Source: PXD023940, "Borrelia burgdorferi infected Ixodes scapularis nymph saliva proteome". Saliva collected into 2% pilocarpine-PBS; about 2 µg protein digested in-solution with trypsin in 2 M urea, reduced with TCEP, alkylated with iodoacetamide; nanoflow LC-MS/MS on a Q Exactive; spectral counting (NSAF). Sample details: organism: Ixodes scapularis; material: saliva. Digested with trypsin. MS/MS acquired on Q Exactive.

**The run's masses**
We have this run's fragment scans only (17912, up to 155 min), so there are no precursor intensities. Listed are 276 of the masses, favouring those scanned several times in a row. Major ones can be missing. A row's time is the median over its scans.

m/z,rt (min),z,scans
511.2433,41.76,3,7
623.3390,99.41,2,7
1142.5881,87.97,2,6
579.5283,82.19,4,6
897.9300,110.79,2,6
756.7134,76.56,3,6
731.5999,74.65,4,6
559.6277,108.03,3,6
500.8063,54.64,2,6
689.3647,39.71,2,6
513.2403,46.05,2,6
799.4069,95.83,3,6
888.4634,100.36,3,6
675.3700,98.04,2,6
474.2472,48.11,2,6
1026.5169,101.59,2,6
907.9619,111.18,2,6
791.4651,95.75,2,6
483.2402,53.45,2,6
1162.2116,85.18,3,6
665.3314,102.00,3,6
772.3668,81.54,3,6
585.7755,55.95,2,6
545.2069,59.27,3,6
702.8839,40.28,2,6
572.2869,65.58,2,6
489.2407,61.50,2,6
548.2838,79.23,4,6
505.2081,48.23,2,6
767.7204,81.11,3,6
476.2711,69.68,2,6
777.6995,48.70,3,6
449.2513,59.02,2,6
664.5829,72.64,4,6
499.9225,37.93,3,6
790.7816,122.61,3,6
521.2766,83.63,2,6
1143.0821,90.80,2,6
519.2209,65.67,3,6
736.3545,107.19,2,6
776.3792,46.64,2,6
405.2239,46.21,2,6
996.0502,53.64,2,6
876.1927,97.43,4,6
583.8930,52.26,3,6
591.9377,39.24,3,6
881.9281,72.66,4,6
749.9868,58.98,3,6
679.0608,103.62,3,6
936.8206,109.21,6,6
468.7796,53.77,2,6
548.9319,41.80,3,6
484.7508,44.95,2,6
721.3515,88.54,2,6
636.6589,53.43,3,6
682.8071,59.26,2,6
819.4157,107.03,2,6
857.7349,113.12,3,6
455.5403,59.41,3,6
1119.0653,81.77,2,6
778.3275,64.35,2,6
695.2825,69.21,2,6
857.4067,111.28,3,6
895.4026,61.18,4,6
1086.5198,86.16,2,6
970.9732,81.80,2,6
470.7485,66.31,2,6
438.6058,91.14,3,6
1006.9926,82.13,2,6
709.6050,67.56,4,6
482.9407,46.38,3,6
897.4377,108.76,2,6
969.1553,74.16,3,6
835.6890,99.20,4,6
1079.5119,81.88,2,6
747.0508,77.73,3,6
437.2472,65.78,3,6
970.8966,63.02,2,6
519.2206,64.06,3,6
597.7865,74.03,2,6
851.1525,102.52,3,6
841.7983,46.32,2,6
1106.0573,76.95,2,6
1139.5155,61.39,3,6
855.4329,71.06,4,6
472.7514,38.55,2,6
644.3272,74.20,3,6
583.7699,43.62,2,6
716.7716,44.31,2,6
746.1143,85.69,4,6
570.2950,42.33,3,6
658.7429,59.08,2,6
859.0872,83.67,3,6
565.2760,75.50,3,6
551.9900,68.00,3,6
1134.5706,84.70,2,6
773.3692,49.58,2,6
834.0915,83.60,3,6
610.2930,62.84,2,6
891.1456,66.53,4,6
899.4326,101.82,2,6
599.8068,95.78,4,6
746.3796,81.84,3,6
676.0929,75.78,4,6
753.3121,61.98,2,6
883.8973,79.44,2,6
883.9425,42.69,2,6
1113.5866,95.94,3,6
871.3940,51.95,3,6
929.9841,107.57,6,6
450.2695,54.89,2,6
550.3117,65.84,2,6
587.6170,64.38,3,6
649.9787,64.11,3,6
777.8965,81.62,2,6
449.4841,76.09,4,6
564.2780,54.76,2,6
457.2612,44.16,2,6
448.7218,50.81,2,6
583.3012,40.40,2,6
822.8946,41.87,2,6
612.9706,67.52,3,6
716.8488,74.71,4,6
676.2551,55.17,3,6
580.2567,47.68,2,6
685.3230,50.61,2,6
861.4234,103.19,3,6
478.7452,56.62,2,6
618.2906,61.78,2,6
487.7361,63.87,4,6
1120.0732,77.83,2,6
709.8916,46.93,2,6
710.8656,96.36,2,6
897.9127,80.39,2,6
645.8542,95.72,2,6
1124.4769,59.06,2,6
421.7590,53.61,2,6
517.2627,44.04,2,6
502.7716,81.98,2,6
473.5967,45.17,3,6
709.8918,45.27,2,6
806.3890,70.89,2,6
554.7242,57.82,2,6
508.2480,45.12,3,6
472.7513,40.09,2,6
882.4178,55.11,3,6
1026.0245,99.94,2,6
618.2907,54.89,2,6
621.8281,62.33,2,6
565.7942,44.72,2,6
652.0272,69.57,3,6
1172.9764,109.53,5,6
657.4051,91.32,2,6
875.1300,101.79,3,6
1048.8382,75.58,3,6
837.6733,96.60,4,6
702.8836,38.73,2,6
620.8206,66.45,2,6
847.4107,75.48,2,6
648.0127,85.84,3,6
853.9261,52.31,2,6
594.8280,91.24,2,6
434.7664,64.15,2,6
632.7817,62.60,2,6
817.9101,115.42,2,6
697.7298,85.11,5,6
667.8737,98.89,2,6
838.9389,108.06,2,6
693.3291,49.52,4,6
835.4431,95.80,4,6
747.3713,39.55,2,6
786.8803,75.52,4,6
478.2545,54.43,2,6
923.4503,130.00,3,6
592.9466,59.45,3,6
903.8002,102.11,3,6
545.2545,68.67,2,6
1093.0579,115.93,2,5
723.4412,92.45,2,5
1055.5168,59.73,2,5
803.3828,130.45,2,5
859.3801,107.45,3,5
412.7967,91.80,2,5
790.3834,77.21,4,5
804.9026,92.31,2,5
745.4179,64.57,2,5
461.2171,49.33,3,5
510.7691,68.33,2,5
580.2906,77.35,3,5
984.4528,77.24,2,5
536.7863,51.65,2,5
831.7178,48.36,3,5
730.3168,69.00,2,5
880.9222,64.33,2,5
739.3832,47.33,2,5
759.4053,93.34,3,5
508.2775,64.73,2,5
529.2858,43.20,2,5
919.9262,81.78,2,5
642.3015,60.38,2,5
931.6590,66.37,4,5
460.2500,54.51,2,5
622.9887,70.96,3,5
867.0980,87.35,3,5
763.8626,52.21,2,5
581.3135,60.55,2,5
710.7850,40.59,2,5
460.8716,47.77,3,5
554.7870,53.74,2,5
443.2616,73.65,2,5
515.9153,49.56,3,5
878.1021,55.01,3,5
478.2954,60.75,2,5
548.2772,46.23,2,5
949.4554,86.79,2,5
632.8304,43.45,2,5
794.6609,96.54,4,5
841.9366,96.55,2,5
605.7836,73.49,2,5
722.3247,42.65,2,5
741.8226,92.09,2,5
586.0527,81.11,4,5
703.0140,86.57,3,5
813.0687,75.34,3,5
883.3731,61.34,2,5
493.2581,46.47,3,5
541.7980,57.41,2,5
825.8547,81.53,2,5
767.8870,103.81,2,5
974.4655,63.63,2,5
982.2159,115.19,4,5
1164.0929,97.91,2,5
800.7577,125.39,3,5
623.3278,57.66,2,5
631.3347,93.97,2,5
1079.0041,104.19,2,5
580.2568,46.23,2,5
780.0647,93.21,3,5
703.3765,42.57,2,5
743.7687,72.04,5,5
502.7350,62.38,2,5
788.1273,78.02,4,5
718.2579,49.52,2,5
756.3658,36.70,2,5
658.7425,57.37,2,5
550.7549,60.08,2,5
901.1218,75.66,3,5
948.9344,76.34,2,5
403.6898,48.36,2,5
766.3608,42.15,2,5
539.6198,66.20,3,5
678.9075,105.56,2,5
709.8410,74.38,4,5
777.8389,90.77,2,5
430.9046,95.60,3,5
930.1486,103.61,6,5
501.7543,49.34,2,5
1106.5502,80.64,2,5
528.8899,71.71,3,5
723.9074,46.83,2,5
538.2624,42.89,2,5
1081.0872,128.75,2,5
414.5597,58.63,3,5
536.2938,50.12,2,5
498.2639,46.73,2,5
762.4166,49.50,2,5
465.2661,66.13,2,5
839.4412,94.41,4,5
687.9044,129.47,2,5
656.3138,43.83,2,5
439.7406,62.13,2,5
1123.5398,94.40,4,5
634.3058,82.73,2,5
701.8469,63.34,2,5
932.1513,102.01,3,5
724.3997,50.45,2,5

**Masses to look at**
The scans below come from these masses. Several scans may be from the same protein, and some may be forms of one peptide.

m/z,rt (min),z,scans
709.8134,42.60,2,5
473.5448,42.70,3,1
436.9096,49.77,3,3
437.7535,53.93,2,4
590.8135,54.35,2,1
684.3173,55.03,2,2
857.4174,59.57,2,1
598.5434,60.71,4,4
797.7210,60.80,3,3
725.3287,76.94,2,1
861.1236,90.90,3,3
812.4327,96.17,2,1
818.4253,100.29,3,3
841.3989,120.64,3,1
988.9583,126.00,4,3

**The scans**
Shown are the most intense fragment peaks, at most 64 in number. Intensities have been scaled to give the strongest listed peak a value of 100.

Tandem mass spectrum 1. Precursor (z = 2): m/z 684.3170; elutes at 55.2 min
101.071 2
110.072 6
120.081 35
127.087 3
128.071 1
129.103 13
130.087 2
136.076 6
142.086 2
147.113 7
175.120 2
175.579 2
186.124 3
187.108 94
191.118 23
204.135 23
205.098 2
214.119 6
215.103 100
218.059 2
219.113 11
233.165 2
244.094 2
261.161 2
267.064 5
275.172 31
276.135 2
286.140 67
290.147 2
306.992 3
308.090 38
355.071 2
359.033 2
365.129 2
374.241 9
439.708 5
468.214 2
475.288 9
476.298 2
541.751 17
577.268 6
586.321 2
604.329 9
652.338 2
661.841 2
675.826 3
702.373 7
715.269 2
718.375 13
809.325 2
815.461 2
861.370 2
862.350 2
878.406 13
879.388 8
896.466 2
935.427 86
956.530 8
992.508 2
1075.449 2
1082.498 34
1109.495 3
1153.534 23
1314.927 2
Possible peptides:
1) DVAFGC[Carbamidomethyl]NETVAGK (99%)
Source protein: Niemann-Pick type C1 domain-containing protein, putative (8052633, B7PQ15)
Fragment ions:
- 147.113: y1 +K
- 204.135: y2 +G
- 275.172: y3 +A
- 374.241: y4 +V
- 475.288: y5 +T
- 604.329: y6 +E
- 718.375: y7 +N
- 878.406: y8 +C[Carbamidomethyl]
- 439.708: y8++
- 935.427: y9 +G
- 468.214: y9++
- 1082.498: y10 +F
- 541.751: y10++
- 1153.534: y11 +A
- 577.268: y11++
- 215.103: b2 +DV
- 286.140: b3 +A
- 129.103: y1-H2O
- 130.087: y1-NH3
- 186.124: y2-H2O
- 586.321: y6-H2O
- 861.370: y8-NH3
- 1075.449: b10-H2O
- 187.108: a2
- 191.118: internal-AF-CO
- 205.098: internal-FG
- 218.059: internal-GC[Carbamidomethyl]
- 219.113: internal-AF
- 244.094: internal-NE
- 276.135: internal-AFG
- 365.129: internal-FGC[Carbamidomethyl]
- 120.081: imm. F

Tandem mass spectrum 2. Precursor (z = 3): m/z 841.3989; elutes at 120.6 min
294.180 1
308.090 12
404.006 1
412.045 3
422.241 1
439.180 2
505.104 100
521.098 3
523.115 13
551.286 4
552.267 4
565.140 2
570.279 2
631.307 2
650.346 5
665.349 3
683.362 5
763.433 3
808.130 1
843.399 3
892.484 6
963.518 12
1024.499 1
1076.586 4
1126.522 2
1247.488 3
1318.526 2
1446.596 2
Possible peptides:
1) EPTELLC[Carbamidomethyl]C[Carbamidomethyl]DEAQIAELVEQFK (99%)
Source protein: Niemann-Pick type C1 domain-containing protein, putative (8052633, B7PQ15)
Fragment ions:
- 294.180: y2 +FK
- 422.241: y3 +Q
- 551.286: y4 +E
- 650.346: y5 +V
- 763.433: y6 +L
- 892.484: y7 +E
- 963.518: y8 +A
- 1076.586: y9 +I
- 570.279: b5
- 683.362: b6 +L
- 843.399: b7 +C[Carbamidomethyl]
- 1247.488: b10 +C[Carbamidomethyl]DE
- 1318.526: b11 +A
- 1446.596: b12 +Q
- 1024.499: y17-H2O++
- 439.180: b4-H2O
- 552.267: b5-H2O
- 665.349: b6-H2O
- 565.140: internal-C[Carbamidomethyl]C[Carbamidomethyl]DE

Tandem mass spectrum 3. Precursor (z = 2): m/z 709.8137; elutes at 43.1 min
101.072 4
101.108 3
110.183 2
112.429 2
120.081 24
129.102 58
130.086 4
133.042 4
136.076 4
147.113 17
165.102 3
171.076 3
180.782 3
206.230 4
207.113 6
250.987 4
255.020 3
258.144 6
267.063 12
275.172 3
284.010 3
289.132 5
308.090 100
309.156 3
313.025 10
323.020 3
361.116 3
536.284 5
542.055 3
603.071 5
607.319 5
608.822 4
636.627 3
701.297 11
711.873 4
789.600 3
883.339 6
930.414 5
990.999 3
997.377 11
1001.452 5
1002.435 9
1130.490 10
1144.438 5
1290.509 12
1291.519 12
Possible peptides:
1) KC[Carbamidomethyl]EAC[Carbamidomethyl]YANFQK (99%)
Source protein: Niemann-Pick type C1 domain-containing protein, putative (8052633, B7PQ15)
Fragment ions:
- 147.113: y1 +K
- 275.172: y2 +Q
- 536.284: y4 +NF
- 607.319: y5 +A
- 930.414: y7 +C[Carbamidomethyl]Y
- 1001.452: y8 +A
- 1130.490: y9 +E
- 1290.509: y10 +C[Carbamidomethyl]
- 289.132: b2 +KC[Carbamidomethyl]
- 883.339: b7
- 997.377: b8 +N
- 1144.438: b9 +F
- 129.102: y1-H2O
- 130.086: y1-NH3
- 258.144: y2-NH3
- 101.108: a1
- 701.297: parent-NH3++
- 361.116: internal-C[Carbamidomethyl]EA
- 101.072: imm. Q
- 120.081: imm. F
- 133.042: imm. C(cam)
- 136.076: imm. Y
- 1291.519: y10 isotope

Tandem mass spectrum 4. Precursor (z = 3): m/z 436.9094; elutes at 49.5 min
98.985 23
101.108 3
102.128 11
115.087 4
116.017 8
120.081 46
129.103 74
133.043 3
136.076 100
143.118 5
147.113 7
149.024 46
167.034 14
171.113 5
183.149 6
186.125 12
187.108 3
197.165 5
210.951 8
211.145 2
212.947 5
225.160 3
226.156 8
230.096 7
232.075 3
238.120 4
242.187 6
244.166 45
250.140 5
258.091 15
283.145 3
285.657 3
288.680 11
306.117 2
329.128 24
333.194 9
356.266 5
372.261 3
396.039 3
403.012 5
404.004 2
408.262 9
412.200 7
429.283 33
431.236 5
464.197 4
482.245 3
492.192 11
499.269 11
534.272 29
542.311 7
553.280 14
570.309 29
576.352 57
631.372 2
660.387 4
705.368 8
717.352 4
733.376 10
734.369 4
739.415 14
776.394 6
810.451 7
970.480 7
Possible peptides:
1) KLPC[Carbamidomethyl]AYFGKPK (99%)
Source protein: Niemann-Pick type C1 domain-containing protein, putative (8052633, B7PQ15)
Fragment ions:
- 147.113: y1 +K
- 244.166: y2 +P
- 372.261: y3 +K
- 429.283: y4 +G
- 576.352: y5 +F
- 288.680: y5++
- 739.415: y6 +Y
- 810.451: y7 +A
- 970.480: y8 +C[Carbamidomethyl]
- 534.272: y9++ +P
- 242.187: b2 +KL
- 499.269: b4 +PC[Carbamidomethyl]
- 250.140: b4++
- 570.309: b5 +A
- 285.657: b5++
- 733.376: b6 +Y
- 129.103: y1-H2O
- 226.156: y2-H2O
- 225.160: b2-NH3
- 482.245: b4-NH3
- 553.280: b5-NH3
- 101.108: a1
- 542.311: a5
- 431.236: parent-NH3+++
- 183.149: internal-LP-CO
- 186.125: internal-GK
- 211.145: internal-LP
- 230.096: internal-PC[Carbamidomethyl]-CO
- 232.075: internal-C[Carbamidomethyl]A
- 258.091: internal-PC[Carbamidomethyl]
- 329.128: internal-PC[Carbamidomethyl]A
- 333.194: internal-FGK
- 492.192: internal-PC[Carbamidomethyl]AY
- 120.081: imm. F
- 133.043: imm. C(cam)
- 136.076: imm. Y

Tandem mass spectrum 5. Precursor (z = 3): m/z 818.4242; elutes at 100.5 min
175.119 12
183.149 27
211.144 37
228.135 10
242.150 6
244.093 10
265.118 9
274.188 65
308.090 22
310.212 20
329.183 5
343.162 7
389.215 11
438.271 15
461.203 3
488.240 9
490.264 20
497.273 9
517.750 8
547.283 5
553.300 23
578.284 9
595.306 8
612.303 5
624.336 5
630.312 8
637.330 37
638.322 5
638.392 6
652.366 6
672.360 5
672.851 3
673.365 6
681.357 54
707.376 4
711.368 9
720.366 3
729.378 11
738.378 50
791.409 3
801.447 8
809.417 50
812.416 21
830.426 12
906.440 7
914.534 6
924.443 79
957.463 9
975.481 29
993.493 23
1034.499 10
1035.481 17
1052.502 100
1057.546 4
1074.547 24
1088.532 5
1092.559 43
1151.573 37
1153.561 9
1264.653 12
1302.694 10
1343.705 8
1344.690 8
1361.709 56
Possible peptides:
1) AGLSSVDVTYVPLVQDATFTDVR (99%)
Source protein: Niemann-Pick type C1 domain-containing protein, putative (8052633, B7PQ15)
Fragment ions:
- 175.119: y1 +R
- 274.188: y2 +V
- 389.215: y3 +D
- 490.264: y4 +T
- 637.330: y5 +F
- 738.378: y6 +T
- 809.417: y7 +A
- 924.443: y8 +D
- 1052.502: y9 +Q
- 1151.573: y10 +V
- 1264.653: y11 +L
- 1361.709: y12 +P
- 681.357: y12++
- 812.416: y14++ +YV
- 242.150: b3 +AGL
- 329.183: b4 +S
- 630.312: b7 +SVD
- 729.378: b8 +V
- 830.426: b9 +T
- 993.493: b10 +Y
- 1092.559: b11 +V
- 1302.694: b13 +PL
- 720.366: y6-H2O
- 791.409: y7-H2O
- 906.440: y8-H2O
- 1034.499: y9-H2O
- 1035.481: y9-NH3
- 517.750: y9-H2O++
- 1343.705: y12-H2O
- 1344.690: y12-NH3
- 672.851: y12-NH3++
- 497.273: b6-H2O
- 612.303: b7-H2O
- 711.368: b8-H2O
- 975.481: b10-H2O
- 1074.547: b11-H2O
- 183.149: internal-PL-CO
- 211.144: internal-PL
- 228.135: internal-VQ
- 244.093: internal-QD
- 265.118: internal-TY
- 310.212: internal-VPL
- 343.162: internal-VQD
- 438.271: internal-PLVQ
- 553.300: internal-PLVQD
- 624.336: internal-PLVQDA

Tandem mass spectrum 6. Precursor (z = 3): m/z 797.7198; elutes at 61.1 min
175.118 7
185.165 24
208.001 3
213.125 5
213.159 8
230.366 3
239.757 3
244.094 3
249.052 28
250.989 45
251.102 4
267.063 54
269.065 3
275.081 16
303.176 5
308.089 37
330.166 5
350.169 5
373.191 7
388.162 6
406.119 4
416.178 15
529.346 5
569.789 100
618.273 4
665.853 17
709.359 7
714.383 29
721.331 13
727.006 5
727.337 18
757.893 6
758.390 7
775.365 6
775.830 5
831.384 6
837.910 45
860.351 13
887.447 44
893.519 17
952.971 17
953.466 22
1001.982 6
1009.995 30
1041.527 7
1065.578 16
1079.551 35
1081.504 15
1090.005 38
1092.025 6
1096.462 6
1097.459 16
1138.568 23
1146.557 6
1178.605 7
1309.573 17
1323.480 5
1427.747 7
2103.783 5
Possible peptides:
1) VLC[Carbamidomethyl]NMVC[Carbamidomethyl]SPHQGDHVQLIQR (99%)
Source protein: Niemann-Pick type C1 domain-containing protein, putative (8052633, B7PQ15)
Fragment ions:
- 175.118: y1 +R
- 303.176: y2 +Q
- 529.346: y4 +LI
- 893.519: y7 +HVQ
- 1065.578: y9 +GD
- 665.853: y11++ +HQ
- 1427.747: y12 +P
- 714.383: y12++
- 757.893: y13++ +S
- 837.910: y14++ +C[Carbamidomethyl]
- 887.447: y15++ +V
- 952.971: y16++ +M
- 1009.995: y17++ +N
- 1090.005: y18++ +C[Carbamidomethyl]
- 727.006: y18+++
- 1146.557: y19++ +L
- 213.159: b2 +VL
- 373.191: b3 +C[Carbamidomethyl]
- 618.273: b5 +NM
- 1081.504: y18-NH3++
- 860.351: b7-NH3
- 185.165: a2
- 275.081: internal-C[Carbamidomethyl]N
- 388.162: internal-LC[Carbamidomethyl]N
- 406.119: internal-C[Carbamidomethyl]NM
- 758.390: y13++ isotope
- 953.466: y16++ isotope

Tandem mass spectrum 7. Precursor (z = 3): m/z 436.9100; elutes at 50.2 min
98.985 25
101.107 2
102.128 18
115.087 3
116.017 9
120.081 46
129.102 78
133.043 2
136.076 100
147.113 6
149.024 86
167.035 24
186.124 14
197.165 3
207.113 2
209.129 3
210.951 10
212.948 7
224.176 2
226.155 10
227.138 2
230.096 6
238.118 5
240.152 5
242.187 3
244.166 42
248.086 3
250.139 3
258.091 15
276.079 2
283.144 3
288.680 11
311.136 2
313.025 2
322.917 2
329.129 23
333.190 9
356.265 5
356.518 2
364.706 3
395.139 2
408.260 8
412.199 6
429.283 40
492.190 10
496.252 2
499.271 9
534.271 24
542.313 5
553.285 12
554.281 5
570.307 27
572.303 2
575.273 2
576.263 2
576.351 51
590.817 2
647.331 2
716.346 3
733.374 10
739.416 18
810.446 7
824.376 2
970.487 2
The same precursor as scan 4. The peaks in common include scan 4's y2, y4, y5, y5++, y6, y7, y8 and y9++.
Possible peptides:
1) KLPC[Carbamidomethyl]AYFGKPK (99%)
Source protein: Niemann-Pick type C1 domain-containing protein, putative (8052633, B7PQ15)
Fragment ions:
- 147.113: y1 +K
- 244.166: y2 +P
- 429.283: y4 +GK
- 576.351: y5 +F
- 288.680: y5++
- 739.416: y6 +Y
- 810.446: y7 +A
- 970.487: y8 +C[Carbamidomethyl]
- 534.271: y9++ +P
- 356.518: y9+++
- 590.817: y10++ +L
- 242.187: b2 +KL
- 499.271: b4 +PC[Carbamidomethyl]
- 250.139: b4++
- 570.307: b5 +A
- 733.374: b6 +Y
- 129.102: y1-H2O
- 226.155: y2-H2O
- 227.138: y2-NH3
- 224.176: b2-H2O
- 553.285: b5-NH3
- 716.346: b6-NH3
- 101.107: a1
- 542.313: a5
- 186.124: internal-GK
- 230.096: internal-PC[Carbamidomethyl]-CO
- 258.091: internal-PC[Carbamidomethyl]
- 329.129: internal-PC[Carbamidomethyl]A
- 333.190: internal-FGK
- 395.139: internal-C[Carbamidomethyl]AY
- 492.190: internal-PC[Carbamidomethyl]AY
- 120.081: imm. F
- 133.043: imm. C(cam)
- 136.076: imm. Y

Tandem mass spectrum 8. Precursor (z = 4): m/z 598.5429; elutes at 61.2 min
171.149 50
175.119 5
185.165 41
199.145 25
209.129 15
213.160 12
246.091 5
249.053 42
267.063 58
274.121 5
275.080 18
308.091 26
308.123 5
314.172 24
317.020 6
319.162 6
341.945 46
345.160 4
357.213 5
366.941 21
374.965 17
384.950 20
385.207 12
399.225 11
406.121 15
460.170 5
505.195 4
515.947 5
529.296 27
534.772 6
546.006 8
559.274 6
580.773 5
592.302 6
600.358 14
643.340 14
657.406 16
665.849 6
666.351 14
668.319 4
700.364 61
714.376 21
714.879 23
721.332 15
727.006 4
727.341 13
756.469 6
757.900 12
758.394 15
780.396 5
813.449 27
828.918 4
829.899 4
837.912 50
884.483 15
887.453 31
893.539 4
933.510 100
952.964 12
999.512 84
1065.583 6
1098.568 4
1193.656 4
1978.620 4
Same neutral mass as scan 6, at another charge and at about the same time. Shared peaks include that scan's y9, y11++, y12++, y13++, y14++, y15++, y16++ and y18+++.
Possible peptides:
1) VLC[Carbamidomethyl]NMVC[Carbamidomethyl]SPHQGDHVQLIQR (99%)
Source protein: Niemann-Pick type C1 domain-containing protein, putative (8052633, B7PQ15)
Fragment ions:
- 175.119: y1 +R
- 657.406: y5
- 756.469: y6 +V
- 893.539: y7 +H
- 1065.583: y9 +GD
- 1193.656: y10 +Q
- 665.849: y11++ +H
- 714.376: y12++ +P
- 757.900: y13++ +S
- 837.912: y14++ +C[Carbamidomethyl]
- 887.453: y15++ +V
- 952.964: y16++ +M
- 727.006: y18+++ +C[Carbamidomethyl]N
- 213.160: b2 +VL
- 828.918: y14-H2O++
- 185.165: a2
- 345.160: internal-NMV
- 406.121: internal-C[Carbamidomethyl]NM
- 505.195: internal-C[Carbamidomethyl]NMV
- 714.879: y12++ isotope

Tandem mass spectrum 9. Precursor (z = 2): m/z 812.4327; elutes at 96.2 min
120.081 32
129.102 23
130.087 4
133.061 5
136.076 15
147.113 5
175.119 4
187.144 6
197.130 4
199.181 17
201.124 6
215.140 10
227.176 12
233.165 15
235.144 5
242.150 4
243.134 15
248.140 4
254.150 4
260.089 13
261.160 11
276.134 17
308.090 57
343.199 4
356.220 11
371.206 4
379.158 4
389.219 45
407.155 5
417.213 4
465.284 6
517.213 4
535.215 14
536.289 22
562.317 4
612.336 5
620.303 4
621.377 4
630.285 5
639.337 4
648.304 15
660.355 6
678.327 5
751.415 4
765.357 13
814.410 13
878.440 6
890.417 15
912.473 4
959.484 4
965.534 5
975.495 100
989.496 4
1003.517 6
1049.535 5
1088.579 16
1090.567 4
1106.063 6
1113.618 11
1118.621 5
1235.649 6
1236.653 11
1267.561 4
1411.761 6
Possible peptides:
1) FIQFLPLSSNIC[Carbamidomethyl]GK (99%)
Source protein: Niemann-Pick type C1 domain-containing protein, putative (8052633, B7PQ15)
Fragment ions:
- 147.113: y1 +K
- 678.327: y6
- 765.357: y7 +S
- 878.440: y8 +L
- 975.495: y9 +P
- 1088.579: y10 +L
- 1235.649: y11 +F
- 261.160: b2 +FI
- 389.219: b3 +Q
- 536.289: b4 +F
- 129.102: y1-H2O
- 130.087: y1-NH3
- 371.206: b3-H2O
- 233.165: a2
- 612.336: internal-PLSSNI
- 120.081: imm. F

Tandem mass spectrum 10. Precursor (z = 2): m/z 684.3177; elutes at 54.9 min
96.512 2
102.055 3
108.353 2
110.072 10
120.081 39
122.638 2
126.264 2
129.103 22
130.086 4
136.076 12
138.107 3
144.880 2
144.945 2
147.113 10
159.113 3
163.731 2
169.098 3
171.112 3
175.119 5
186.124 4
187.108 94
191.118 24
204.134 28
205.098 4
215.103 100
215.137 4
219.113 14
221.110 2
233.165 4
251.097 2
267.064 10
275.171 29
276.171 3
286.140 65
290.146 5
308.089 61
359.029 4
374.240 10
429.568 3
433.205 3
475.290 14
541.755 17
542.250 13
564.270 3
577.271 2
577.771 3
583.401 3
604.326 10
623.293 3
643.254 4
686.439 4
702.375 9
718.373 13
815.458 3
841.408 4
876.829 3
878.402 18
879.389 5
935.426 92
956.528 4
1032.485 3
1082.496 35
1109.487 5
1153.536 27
Same precursor as scan 1 and at about the same time. Shared peaks include that scan's y6, y7, y8, y9, y10, y10++, y11 and y11++.
Possible peptides:
1) DVAFGC[Carbamidomethyl]NETVAGK (99%)
Source protein: Niemann-Pick type C1 domain-containing protein, putative (8052633, B7PQ15)
Fragment ions:
- 147.113: y1 +K
- 204.134: y2 +G
- 275.171: y3 +A
- 374.240: y4 +V
- 475.290: y5 +T
- 604.326: y6 +E
- 718.373: y7 +N
- 878.402: y8 +C[Carbamidomethyl]
- 935.426: y9 +G
- 1082.496: y10 +F
- 541.755: y10++
- 1153.536: y11 +A
- 577.271: y11++
- 215.103: b2 +DV
- 286.140: b3 +A
- 433.205: b4 +F
- 129.103: y1-H2O
- 130.086: y1-NH3
- 186.124: y2-H2O
- 187.108: a2
- 171.112: internal-VA
- 191.118: internal-AF-CO
- 205.098: internal-FG
- 219.113: internal-AF
- 102.055: imm. E
- 120.081: imm. F
- 577.771: y11++ isotope

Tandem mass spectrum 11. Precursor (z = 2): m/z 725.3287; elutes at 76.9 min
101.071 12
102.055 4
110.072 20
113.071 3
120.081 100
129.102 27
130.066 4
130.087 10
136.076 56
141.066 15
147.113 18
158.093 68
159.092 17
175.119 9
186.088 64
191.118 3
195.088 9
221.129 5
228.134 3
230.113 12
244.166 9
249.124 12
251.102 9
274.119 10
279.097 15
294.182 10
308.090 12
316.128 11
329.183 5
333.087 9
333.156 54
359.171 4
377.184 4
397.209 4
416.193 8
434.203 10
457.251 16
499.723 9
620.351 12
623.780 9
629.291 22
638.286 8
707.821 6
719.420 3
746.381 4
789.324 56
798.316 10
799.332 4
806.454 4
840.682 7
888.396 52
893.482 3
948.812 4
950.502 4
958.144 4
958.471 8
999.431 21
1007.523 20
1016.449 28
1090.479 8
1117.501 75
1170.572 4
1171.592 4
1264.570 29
Possible peptides:
1) NAFTQVC[Carbamidomethyl]GDYFK (99%)
Source protein: Niemann-Pick type C1 domain-containing protein, putative (8052633, B7PQ15)
Fragment ions:
- 147.113: y1 +K
- 294.182: y2 +F
- 629.291: y5 +GDY
- 789.324: y6 +C[Carbamidomethyl]
- 888.396: y7 +V
- 1016.449: y8 +Q
- 1117.501: y9 +T
- 1264.570: y10 +F
- 186.088: b2 +NA
- 333.156: b3 +F
- 434.203: b4 +T
- 129.102: y1-H2O
- 130.087: y1-NH3
- 999.431: y8-NH3
- 499.723: y8-H2O++
- 623.780: y10-H2O++
- 316.128: b3-NH3
- 416.193: b4-H2O
- 158.093: a2
- 221.129: internal-FT-CO
- 228.134: internal-QV
- 230.113: internal-TQ
- 249.124: internal-FT
- 251.102: internal-DY-CO
- 279.097: internal-DY
- 329.183: internal-TQV
- 333.087: internal-C[Carbamidomethyl]GD
- 359.171: internal-FTQ-H2O
- 377.184: internal-FTQ
- 101.071: imm. Q
- 120.081: imm. F
- 136.076: imm. Y

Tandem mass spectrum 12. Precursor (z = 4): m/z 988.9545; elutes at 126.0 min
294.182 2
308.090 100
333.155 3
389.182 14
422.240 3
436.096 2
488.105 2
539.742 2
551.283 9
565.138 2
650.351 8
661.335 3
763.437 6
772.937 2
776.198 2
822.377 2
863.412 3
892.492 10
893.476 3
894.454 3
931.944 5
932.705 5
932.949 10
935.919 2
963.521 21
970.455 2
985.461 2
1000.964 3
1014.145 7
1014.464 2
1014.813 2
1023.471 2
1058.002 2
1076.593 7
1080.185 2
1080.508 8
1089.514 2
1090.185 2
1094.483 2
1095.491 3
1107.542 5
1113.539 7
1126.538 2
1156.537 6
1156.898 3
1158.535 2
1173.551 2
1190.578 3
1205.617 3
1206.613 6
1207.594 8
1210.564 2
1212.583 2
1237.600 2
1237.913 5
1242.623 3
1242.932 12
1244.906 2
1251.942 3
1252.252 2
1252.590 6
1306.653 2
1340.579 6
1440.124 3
Relative to scan 2, the neutral mass is about 1430.61 Da heavier. The peaks in common include that scan's y2, y3, y4, y5, y6, y7, y8 and y9.
Possible peptides:
1) NAFTQVC[Carbamidomethyl]GDYFKEPTELLC[Carbamidomethyl]C[Carbamidomethyl]DEAQIAELVEQFK (90%)
Source protein: Niemann-Pick type C1 domain-containing protein, putative (8052633, B7PQ15)
Fragment ions:
- 294.182: y2 +FK
- 422.240: y3 +Q
- 551.283: y4 +E
- 650.351: y5 +V
- 763.437: y6 +L
- 892.492: y7 +E
- 963.521: y8 +A
- 1076.593: y9 +I
- 333.155: b3 +NAF
- 661.335: b6 +TQV
- 1000.964: b17++
- 1089.514: y18-NH3++
- 1252.590: y21-H2O++
- 935.919: b16-NH3++
- 436.096: internal-C[Carbamidomethyl]C[Carbamidomethyl]D
- 565.138: internal-C[Carbamidomethyl]C[Carbamidomethyl]DE

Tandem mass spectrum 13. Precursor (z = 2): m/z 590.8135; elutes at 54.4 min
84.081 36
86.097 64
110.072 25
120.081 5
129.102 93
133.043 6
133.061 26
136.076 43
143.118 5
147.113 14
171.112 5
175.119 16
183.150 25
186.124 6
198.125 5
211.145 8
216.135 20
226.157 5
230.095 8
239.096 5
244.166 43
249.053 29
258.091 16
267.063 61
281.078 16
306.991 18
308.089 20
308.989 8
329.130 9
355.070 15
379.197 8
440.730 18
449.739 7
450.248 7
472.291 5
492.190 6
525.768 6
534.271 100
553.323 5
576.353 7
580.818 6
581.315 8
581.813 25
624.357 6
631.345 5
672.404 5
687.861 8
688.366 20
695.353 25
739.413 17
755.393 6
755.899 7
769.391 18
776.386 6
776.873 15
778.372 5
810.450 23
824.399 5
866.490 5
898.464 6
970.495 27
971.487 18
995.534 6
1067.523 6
Compared with scan 4, the neutral mass is about 128.09 Da lighter. Shared peaks include that scan's y1, y2, y5, y6, y7, y8 and y9++.
Possible peptides:
1) LPC[Carbamidomethyl]AYFGKPK (99%)
Source protein: Niemann-Pick type C1 domain-containing protein, putative (8052633, B7PQ15)
Fragment ions:
- 147.113: y1 +K
- 244.166: y2 +P
- 576.353: y5 +FGK
- 739.413: y6 +Y
- 810.450: y7 +A
- 970.495: y8 +C[Carbamidomethyl]
- 1067.523: y9 +P
- 534.271: y9++
- 211.145: b2 +LP
- 129.102: y1-H2O
- 226.157: y2-H2O
- 183.150: a2
- 581.813: parent-H2O++
- 329.130: internal-PC[Carbamidomethyl]A
- 492.190: internal-PC[Carbamidomethyl]AY
- 84.081: imm. K-NH3
- 86.097: imm. L/I
- 120.081: imm. F
- 133.043: imm. C(cam)
- 136.076: imm. Y
Likely interfering peptide: SKYPC[Carbamidomethyl]HQELAQHLR/3 at m/z 589.63, with y1 175.119, b2 216.135, b3 379.197, y4 553.323, y5 624.357, y7 866.490

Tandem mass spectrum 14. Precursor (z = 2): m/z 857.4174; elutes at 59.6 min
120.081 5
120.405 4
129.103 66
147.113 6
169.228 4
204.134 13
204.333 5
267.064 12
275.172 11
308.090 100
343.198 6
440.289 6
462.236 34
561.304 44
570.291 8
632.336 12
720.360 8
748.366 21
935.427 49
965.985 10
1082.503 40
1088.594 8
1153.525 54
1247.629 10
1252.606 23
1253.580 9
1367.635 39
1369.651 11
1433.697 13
Against scan 10, the neutral mass is about 346.20 Da heavier. The peaks in common include that scan's y1, y2, y3, y9, y10 and y11. Shifted by that mass: scan 10's b2 to 561.304 (b5 here), b3 to 632.336 (b6 here).
Possible peptides:
1) AFKDVAFGC[Carbamidomethyl]NETVAGK (99%)
Source protein: Niemann-Pick type C1 domain-containing protein, putative (8052633, B7PQ15)
Fragment ions:
- 147.113: y1 +K
- 204.134: y2 +G
- 275.172: y3 +A
- 935.427: y9
- 1082.503: y10 +F
- 1153.525: y11 +A
- 1252.606: y12 +V
- 1367.635: y13 +D
- 748.366: y14++ +K
- 462.236: b4
- 561.304: b5 +V
- 632.336: b6 +A
- 129.103: y1-H2O
- 343.198: internal-KDV
- 120.081: imm. F

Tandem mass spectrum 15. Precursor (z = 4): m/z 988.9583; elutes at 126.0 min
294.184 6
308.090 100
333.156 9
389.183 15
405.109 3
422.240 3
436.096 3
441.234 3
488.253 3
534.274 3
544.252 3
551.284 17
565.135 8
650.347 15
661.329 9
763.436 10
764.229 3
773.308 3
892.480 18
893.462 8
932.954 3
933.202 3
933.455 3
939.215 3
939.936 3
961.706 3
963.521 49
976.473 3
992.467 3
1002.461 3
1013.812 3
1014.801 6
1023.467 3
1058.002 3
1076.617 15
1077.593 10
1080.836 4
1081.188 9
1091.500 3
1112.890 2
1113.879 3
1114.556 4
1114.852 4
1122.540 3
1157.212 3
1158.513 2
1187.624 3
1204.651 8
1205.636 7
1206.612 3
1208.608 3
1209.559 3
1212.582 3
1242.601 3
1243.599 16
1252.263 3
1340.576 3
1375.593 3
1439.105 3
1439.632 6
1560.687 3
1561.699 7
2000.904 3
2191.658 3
The same precursor as scan 12 and at about the same time. The peaks in common include scan 12's b6, y2, y3, y4, y5, y6, y7 and y8.
Possible peptides:
1) NAFTQVC[Carbamidomethyl]GDYFKEPTELLC[Carbamidomethyl]C[Carbamidomethyl]DEAQIAELVEQFK (90%)
Source protein: Niemann-Pick type C1 domain-containing protein, putative (8052633, B7PQ15)
Fragment ions:
- 294.184: y2 +FK
- 422.240: y3 +Q
- 551.284: y4 +E
- 650.347: y5 +V
- 763.436: y6 +L
- 892.480: y7 +E
- 963.521: y8 +A
- 1076.617: y9 +I
- 1204.651: y10 +Q
- 333.156: b3 +NAF
- 661.329: b6 +TQV
- 1560.687: b13
- 2000.904: b17
- 1439.105: b24++
- 1187.624: y10-NH3
- 544.252: b5-H2O
- 405.109: internal-C[Carbamidomethyl]DE
- 436.096: internal-C[Carbamidomethyl]C[Carbamidomethyl]D
- 441.234: internal-PTEL
- 565.135: internal-C[Carbamidomethyl]C[Carbamidomethyl]DE

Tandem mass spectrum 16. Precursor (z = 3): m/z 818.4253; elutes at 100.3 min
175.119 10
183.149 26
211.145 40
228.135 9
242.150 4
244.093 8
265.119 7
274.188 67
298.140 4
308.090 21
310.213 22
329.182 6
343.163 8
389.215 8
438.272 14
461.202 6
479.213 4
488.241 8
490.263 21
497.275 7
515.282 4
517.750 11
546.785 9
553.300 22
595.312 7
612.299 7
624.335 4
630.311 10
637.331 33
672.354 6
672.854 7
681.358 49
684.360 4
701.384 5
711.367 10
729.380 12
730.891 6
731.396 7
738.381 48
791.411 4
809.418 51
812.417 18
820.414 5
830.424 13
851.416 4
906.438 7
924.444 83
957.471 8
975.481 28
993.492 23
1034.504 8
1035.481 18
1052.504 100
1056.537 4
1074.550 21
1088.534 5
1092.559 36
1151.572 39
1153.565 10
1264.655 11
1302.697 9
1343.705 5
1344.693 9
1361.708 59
The same precursor as scan 5 and at about the same time. Recurring here: scan 5's y7, y8, y9, y10, y11, y12, y12++ and y14++.
Possible peptides:
1) AGLSSVDVTYVPLVQDATFTDVR (99%)
Source protein: Niemann-Pick type C1 domain-containing protein, putative (8052633, B7PQ15)
Fragment ions:
- 175.119: y1 +R
- 274.188: y2 +V
- 389.215: y3 +D
- 490.263: y4 +T
- 637.331: y5 +F
- 738.381: y6 +T
- 809.418: y7 +A
- 924.444: y8 +D
- 1052.504: y9 +Q
- 1151.572: y10 +V
- 1264.655: y11 +L
- 1361.708: y12 +P
- 681.358: y12++
- 730.891: y13++ +V
- 812.417: y14++ +Y
- 242.150: b3 +AGL
- 329.182: b4 +S
- 515.282: b6 +SV
- 630.311: b7 +D
- 729.380: b8 +V
- 830.424: b9 +T
- 993.492: b10 +Y
- 1092.559: b11 +V
- 1302.697: b13 +PL
- 791.411: y7-H2O
- 906.438: y8-H2O
- 1035.481: y9-NH3
- 517.750: y9-H2O++
- 1343.705: y12-H2O
- 1344.693: y12-NH3
- 672.354: y12-H2O++
- 497.275: b6-H2O
- 612.299: b7-H2O
- 711.367: b8-H2O
- 975.481: b10-H2O
- 1074.550: b11-H2O
- 701.384: a8
- 183.149: internal-PL-CO
- 211.145: internal-PL
- 228.135: internal-VQ
- 244.093: internal-QD
- 265.119: internal-TY
- 310.213: internal-VPL
- 343.163: internal-VQD
- 438.272: internal-PLVQ
- 479.213: internal-DVTY
- 553.300: internal-PLVQD
- 624.335: internal-PLVQDA
- 672.854: y12-H2O++ isotope
- 731.396: y13++ isotope

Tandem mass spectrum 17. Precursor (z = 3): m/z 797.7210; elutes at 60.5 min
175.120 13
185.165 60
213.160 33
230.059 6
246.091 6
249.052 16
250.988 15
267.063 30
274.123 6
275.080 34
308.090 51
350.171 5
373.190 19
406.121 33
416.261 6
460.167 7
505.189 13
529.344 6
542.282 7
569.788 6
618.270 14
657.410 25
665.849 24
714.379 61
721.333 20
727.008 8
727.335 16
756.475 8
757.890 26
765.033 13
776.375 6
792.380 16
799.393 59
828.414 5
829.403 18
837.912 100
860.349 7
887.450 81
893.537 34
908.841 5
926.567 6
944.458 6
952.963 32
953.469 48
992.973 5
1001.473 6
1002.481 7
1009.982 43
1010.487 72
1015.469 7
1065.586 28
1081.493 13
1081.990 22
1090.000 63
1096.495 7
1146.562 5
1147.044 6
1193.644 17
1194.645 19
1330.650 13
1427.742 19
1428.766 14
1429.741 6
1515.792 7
Same neutral mass as scan 8, in a different charge state. The peaks in common include that scan's y10, y11++, y12++, y13++, y14++, y15++, y16++ and y18+++.
Possible peptides:
1) VLC[Carbamidomethyl]NMVC[Carbamidomethyl]SPHQGDHVQLIQR (99%)
Source protein: Niemann-Pick type C1 domain-containing protein, putative (8052633, B7PQ15)
Fragment ions:
- 175.120: y1 +R
- 416.261: y3 +IQ
- 529.344: y4 +L
- 657.410: y5 +Q
- 756.475: y6 +V
- 893.537: y7 +H
- 1065.586: y9 +GD
- 1193.644: y10 +Q
- 665.849: y11++ +H
- 1427.742: y12 +P
- 714.379: y12++
- 757.890: y13++ +S
- 837.912: y14++ +C[Carbamidomethyl]
- 887.450: y15++ +V
- 952.963: y16++ +M
- 1009.982: y17++ +N
- 1090.000: y18++ +C[Carbamidomethyl]
- 727.008: y18+++
- 1146.562: y19++ +L
- 213.160: b2 +VL
- 373.190: b3 +C[Carbamidomethyl]
- 618.270: b5 +NM
- 829.403: y14-NH3++
- 944.458: y16-NH3++
- 1001.473: y17-NH3++
- 1081.493: y18-NH3++
- 860.349: b7-NH3
- 185.165: a2
- 246.091: internal-NM
- 274.123: internal-LC[Carbamidomethyl]
- 275.080: internal-C[Carbamidomethyl]N
- 406.121: internal-C[Carbamidomethyl]NM
- 505.189: internal-C[Carbamidomethyl]NMV
- 953.469: y16++ isotope
- 1010.487: y17++ isotope
- 1081.990: y18-NH3++ isotope
- 1194.645: y10 isotope

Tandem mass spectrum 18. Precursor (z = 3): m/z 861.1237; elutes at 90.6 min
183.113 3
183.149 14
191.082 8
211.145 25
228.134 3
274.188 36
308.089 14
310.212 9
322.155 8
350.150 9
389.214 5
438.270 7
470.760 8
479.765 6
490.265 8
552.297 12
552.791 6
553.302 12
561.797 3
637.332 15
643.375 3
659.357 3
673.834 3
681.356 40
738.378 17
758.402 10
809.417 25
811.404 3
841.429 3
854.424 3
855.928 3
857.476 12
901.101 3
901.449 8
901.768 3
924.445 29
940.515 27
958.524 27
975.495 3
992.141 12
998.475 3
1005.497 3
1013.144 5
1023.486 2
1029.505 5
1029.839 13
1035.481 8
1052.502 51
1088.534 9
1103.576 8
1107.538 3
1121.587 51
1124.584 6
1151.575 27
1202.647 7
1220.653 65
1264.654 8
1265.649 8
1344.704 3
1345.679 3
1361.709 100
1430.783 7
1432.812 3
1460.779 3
Relative to scan 16, the neutral mass is about 128.10 Da heavier. Recurring here: scan 16's y6, y7, y8, y9, y10, y11, y12 and y12++. Moved by the same mass: scan 16's b6 to 643.375 (b7 here), b7 to 758.402 (b8 here), b8 to 857.476 (b9 here), b9 to 958.524 (b10 here), b10 to 1121.587 (b11 here).
Possible peptides:
1) KAGLSSVDVTYVPLVQDATFTDVR (99%)
Source protein: Niemann-Pick type C1 domain-containing protein, putative (8052633, B7PQ15)
Fragment ions:
- 274.188: y2 +VR
- 389.214: y3 +D
- 490.265: y4 +T
- 637.332: y5 +F
- 738.378: y6 +T
- 809.417: y7 +A
- 924.445: y8 +D
- 1052.502: y9 +Q
- 1151.575: y10 +V
- 1264.654: y11 +L
- 1361.709: y12 +P
- 681.356: y12++
- 1460.779: y13 +V
- 643.375: b7
- 758.402: b8 +D
- 857.476: b9 +V
- 958.524: b10 +T
- 479.765: b10++
- 1121.587: b11 +Y
- 1220.653: b12 +V
- 659.357: b13++ +P
- 1430.783: b14 +L
- 1035.481: y9-NH3
- 183.113: b2-NH3
- 940.515: b10-H2O
- 470.760: b10-H2O++
- 1103.576: b11-H2O
- 552.297: b11-H2O++
- 1202.647: b12-H2O
- 183.149: internal-PL-CO
- 211.145: internal-PL
- 228.134: internal-VQ
- 310.212: internal-VPL
- 438.270: internal-PLVQ
- 553.302: internal-PLVQD
- 1265.649: y11 isotope

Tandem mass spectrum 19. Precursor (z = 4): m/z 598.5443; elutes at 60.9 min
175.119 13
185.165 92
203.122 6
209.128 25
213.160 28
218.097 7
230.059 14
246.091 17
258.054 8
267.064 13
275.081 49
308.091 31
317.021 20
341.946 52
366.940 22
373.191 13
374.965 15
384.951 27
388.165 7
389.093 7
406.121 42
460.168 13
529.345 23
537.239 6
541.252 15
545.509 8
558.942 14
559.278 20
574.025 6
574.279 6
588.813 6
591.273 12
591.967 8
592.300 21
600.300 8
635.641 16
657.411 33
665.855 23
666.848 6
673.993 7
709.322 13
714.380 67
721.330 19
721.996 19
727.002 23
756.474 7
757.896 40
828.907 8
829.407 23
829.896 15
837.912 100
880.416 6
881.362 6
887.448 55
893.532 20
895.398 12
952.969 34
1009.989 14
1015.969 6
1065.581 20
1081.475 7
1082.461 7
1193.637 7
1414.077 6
The same precursor as scan 8 and at about the same time. Shared peaks include that scan's y10, y11++, y12++, y13++, y14++, y15++, y16++ and y18+++.
Possible peptides:
1) VLC[Carbamidomethyl]NMVC[Carbamidomethyl]SPHQGDHVQLIQR (99%)
Source protein: Niemann-Pick type C1 domain-containing protein, putative (8052633, B7PQ15)
Fragment ions:
- 175.119: y1 +R
- 529.345: y4 +LIQ
- 657.411: y5 +Q
- 756.474: y6 +V
- 893.532: y7 +H
- 1065.581: y9 +GD
- 1193.637: y10 +Q
- 665.855: y11++ +H
- 714.380: y12++ +P
- 757.896: y13++ +S
- 837.912: y14++ +C[Carbamidomethyl]
- 558.942: y14+++
- 887.448: y15++ +V
- 591.967: y15+++
- 952.969: y16++ +M
- 635.641: y16+++
- 1009.989: y17++ +N
- 727.002: y18+++ +C[Carbamidomethyl]
- 545.509: y18++++
- 213.160: b2 +VL
- 373.191: b3 +C[Carbamidomethyl]
- 588.813: y10-NH3++
- 828.907: y14-H2O++
- 829.407: y14-NH3++
- 185.165: a2
- 218.097: internal-NM-CO
- 246.091: internal-NM
- 275.081: internal-C[Carbamidomethyl]N
- 388.165: internal-LC[Carbamidomethyl]N
- 406.121: internal-C[Carbamidomethyl]NM
- 559.278: y14+++ isotope

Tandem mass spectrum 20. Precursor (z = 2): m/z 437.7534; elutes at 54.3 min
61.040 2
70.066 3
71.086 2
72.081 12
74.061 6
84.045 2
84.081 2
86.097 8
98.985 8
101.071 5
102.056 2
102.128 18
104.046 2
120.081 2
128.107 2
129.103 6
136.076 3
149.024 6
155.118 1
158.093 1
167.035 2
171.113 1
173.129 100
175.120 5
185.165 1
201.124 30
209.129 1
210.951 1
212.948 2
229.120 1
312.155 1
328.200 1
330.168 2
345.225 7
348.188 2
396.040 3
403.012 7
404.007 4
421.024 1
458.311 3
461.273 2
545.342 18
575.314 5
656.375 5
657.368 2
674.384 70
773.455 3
Possible peptides:
1) TVESLGLR (99%)
Source protein: Niemann-Pick type C1 domain-containing protein, putative (8052633, B7PQ15)
Fragment ions:
- 175.120: y1 +R
- 345.225: y3 +GL
- 458.311: y4 +L
- 545.342: y5 +S
- 674.384: y6 +E
- 773.455: y7 +V
- 201.124: b2 +TV
- 330.168: b3 +E
- 158.093: y1-NH3
- 328.200: y3-NH3
- 656.375: y6-H2O
- 312.155: b3-H2O
- 74.061: a1
- 173.129: a2
- 171.113: internal-LG
- 229.120: internal-VE
- 72.081: imm. V
- 84.045: imm. E-H2O
- 86.097: imm. L/I
- 102.056: imm. E

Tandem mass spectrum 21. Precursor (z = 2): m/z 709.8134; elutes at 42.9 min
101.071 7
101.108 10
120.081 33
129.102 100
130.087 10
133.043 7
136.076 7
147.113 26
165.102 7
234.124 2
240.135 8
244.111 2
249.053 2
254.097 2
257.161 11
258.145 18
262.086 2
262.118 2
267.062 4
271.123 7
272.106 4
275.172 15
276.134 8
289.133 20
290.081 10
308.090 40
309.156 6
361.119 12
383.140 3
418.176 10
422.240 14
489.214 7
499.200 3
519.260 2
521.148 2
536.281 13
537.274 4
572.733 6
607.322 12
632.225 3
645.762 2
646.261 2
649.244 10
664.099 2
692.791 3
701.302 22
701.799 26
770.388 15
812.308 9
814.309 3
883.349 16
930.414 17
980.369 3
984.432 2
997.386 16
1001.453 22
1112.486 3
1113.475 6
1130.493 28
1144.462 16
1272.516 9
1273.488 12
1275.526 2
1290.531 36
The same precursor as scan 3 and at about the same time. Shared peaks include that scan's y1, y2, y4, y5, y7, y8, y9 and y10.
Possible peptides:
1) KC[Carbamidomethyl]EAC[Carbamidomethyl]YANFQK (99%)
Source protein: Niemann-Pick type C1 domain-containing protein, putative (8052633, B7PQ15)
Fragment ions:
- 147.113: y1 +K
- 275.172: y2 +Q
- 422.240: y3 +F
- 536.281: y4 +N
- 607.322: y5 +A
- 770.388: y6 +Y
- 930.414: y7 +C[Carbamidomethyl]
- 1001.453: y8 +A
- 1130.493: y9 +E
- 1290.531: y10 +C[Carbamidomethyl]
- 645.762: y10++
- 289.133: b2 +KC[Carbamidomethyl]
- 418.176: b3 +E
- 489.214: b4 +A
- 649.244: b5 +C[Carbamidomethyl]
- 812.308: b6 +Y
- 883.349: b7 +A
- 997.386: b8 +N
- 499.200: b8++
- 1144.462: b9 +F
- 572.733: b9++
- 1272.516: b10 +Q
- 129.102: y1-H2O
- 130.087: y1-NH3
- 257.161: y2-H2O
- 258.145: y2-NH3
- 519.260: y4-NH3
- 984.432: y8-NH3
- 1112.486: y9-H2O
- 1113.475: y9-NH3
- 1273.488: y10-NH3
- 271.123: b2-H2O
- 272.106: b2-NH3
- 632.225: b5-NH3
- 980.369: b8-NH3
- 101.108: a1
- 701.302: parent-NH3++
- 234.124: internal-NF-CO
- 262.086: internal-C[Carbamidomethyl]E-CO
- 262.118: internal-NF
- 276.134: internal-FQ
- 290.081: internal-C[Carbamidomethyl]E
- 361.119: internal-C[Carbamidomethyl]EA
- 521.148: internal-C[Carbamidomethyl]EAC[Carbamidomethyl]
- 101.071: imm. Q
- 120.081: imm. F
- 133.043: imm. C(cam)
- 136.076: imm. Y
- 646.261: y10++ isotope
- 701.799: parent-NH3++ isotope

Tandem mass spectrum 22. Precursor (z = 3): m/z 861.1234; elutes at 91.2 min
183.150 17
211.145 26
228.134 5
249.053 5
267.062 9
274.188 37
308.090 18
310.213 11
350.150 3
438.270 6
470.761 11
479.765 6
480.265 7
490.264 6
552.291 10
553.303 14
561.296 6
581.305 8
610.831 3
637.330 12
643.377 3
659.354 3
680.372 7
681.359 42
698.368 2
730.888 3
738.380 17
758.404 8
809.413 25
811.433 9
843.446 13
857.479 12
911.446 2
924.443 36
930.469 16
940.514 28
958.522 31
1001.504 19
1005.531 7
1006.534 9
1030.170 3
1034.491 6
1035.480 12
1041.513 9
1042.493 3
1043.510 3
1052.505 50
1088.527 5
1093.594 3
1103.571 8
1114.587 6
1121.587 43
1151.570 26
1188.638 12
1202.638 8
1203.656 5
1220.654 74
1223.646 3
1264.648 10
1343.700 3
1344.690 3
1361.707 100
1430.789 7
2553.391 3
The same precursor as scan 18. Recurring here: scan 18's y6, y7, y8, y9, y10, y11, y12 and y12++.
Possible peptides:
1) KAGLSSVDVTYVPLVQDATFTDVR (99%)
Source protein: Niemann-Pick type C1 domain-containing protein, putative (8052633, B7PQ15)
Fragment ions:
- 274.188: y2 +VR
- 490.264: y4 +TD
- 637.330: y5 +F
- 738.380: y6 +T
- 809.413: y7 +A
- 924.443: y8 +D
- 1052.505: y9 +Q
- 1151.570: y10 +V
- 1264.648: y11 +L
- 1361.707: y12 +P
- 681.359: y12++
- 730.888: y13++ +V
- 643.377: b7
- 758.404: b8 +D
- 857.479: b9 +V
- 958.522: b10 +T
- 479.765: b10++
- 1121.587: b11 +Y
- 561.296: b11++
- 1220.654: b12 +V
- 610.831: b12++
- 659.354: b13++ +P
- 1430.789: b14 +L
- 1034.491: y9-H2O
- 1035.480: y9-NH3
- 1343.700: y12-H2O
- 1344.690: y12-NH3
- 940.514: b10-H2O
- 470.761: b10-H2O++
- 1103.571: b11-H2O
- 552.291: b11-H2O++
- 1202.638: b12-H2O
- 1093.594: a11
- 183.150: internal-PL-CO
- 211.145: internal-PL
- 228.134: internal-VQ
- 310.213: internal-VPL
- 438.270: internal-PLVQ
- 553.303: internal-PLVQD
- 480.265: b10++ isotope

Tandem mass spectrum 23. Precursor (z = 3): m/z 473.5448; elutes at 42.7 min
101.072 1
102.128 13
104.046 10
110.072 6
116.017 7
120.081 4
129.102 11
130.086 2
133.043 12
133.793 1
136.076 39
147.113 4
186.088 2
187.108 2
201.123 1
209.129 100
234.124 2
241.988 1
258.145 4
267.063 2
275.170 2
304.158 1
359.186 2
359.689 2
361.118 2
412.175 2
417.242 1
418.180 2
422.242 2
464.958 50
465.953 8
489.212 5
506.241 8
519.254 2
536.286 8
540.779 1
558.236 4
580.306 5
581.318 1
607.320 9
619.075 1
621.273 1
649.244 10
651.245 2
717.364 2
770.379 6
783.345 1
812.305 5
Same neutral mass as scan 3, in a different charge state and at about the same time. Recurring here: scan 3's y1, y2, y4 and y5.
Possible peptides:
1) KC[Carbamidomethyl]EAC[Carbamidomethyl]YANFQK (99%)
Source protein: Niemann-Pick type C1 domain-containing protein, putative (8052633, B7PQ15)
Fragment ions:
- 147.113: y1 +K
- 275.170: y2 +Q
- 422.242: y3 +F
- 536.286: y4 +N
- 607.320: y5 +A
- 304.158: y5++
- 770.379: y6 +Y
- 418.180: b3 +KC[Carbamidomethyl]E
- 489.212: b4 +A
- 649.244: b5 +C[Carbamidomethyl]
- 812.305: b6 +Y
- 129.102: y1-H2O
- 130.086: y1-NH3
- 258.145: y2-NH3
- 519.254: y4-NH3
- 361.118: internal-C[Carbamidomethyl]EA
- 101.072: imm. Q
- 120.081: imm. F
- 133.043: imm. C(cam)
- 136.076: imm. Y

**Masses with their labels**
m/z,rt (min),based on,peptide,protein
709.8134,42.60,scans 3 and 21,KC[Carbamidomethyl]EAC[Carbamidomethyl]YANFQK,"Niemann-Pick type C1 domain-containing protein, putative (B7PQ15)"
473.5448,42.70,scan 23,KC[Carbamidomethyl]EAC[Carbamidomethyl]YANFQK,"Niemann-Pick type C1 domain-containing protein, putative (B7PQ15)"
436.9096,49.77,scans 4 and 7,KLPC[Carbamidomethyl]AYFGKPK,"Niemann-Pick type C1 domain-containing protein, putative (B7PQ15)"
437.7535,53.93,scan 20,TVESLGLR,"Niemann-Pick type C1 domain-containing protein, putative (B7PQ15)"
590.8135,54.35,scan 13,LPC[Carbamidomethyl]AYFGKPK,"Niemann-Pick type C1 domain-containing protein, putative (B7PQ15)"
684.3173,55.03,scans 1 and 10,DVAFGC[Carbamidomethyl]NETVAGK,"Niemann-Pick type C1 domain-containing protein, putative (B7PQ15)"
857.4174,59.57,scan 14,AFKDVAFGC[Carbamidomethyl]NETVAGK,"Niemann-Pick type C1 domain-containing protein, putative (B7PQ15)"
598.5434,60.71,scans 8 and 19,VLC[Carbamidomethyl]NMVC[Carbamidomethyl]SPHQGDHVQLIQR,"Niemann-Pick type C1 domain-containing protein, putative (B7PQ15)"
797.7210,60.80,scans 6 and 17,VLC[Carbamidomethyl]NMVC[Carbamidomethyl]SPHQGDHVQLIQR,"Niemann-Pick type C1 domain-containing protein, putative (B7PQ15)"
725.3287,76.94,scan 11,NAFTQVC[Carbamidomethyl]GDYFK,"Niemann-Pick type C1 domain-containing protein, putative (B7PQ15)"
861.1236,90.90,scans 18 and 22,KAGLSSVDVTYVPLVQDATFTDVR,"Niemann-Pick type C1 domain-containing protein, putative (B7PQ15)"
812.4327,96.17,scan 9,FIQFLPLSSNIC[Carbamidomethyl]GK,"Niemann-Pick type C1 domain-containing protein, putative (B7PQ15)"
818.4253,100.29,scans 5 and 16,AGLSSVDVTYVPLVQDATFTDVR,"Niemann-Pick type C1 domain-containing protein, putative (B7PQ15)"
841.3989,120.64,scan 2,EPTELLC[Carbamidomethyl]C[Carbamidomethyl]DEAQIAELVEQFK,"Niemann-Pick type C1 domain-containing protein, putative (B7PQ15)"
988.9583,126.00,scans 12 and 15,NAFTQVC[Carbamidomethyl]GDYFKEPTELLC[Carbamidomethyl]C[Carbamidomethyl]DEAQIAELVEQFK,"Niemann-Pick type C1 domain-containing protein, putative (B7PQ15)"

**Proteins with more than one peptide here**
- Scans 1, 2, 3, 4, 5, 6, 7, 8, 9, 10, 11, 12, 13, 14, 15, 16, 17, 18, 19, 20, 21, 22 and 23: 13 peptides of Niemann-Pick type C1 domain-containing protein, putative (8052633, B7PQ15). These scans cover residues 37-47, 56-127, 161-174, 192-215 and 219-234 of its 286 residues.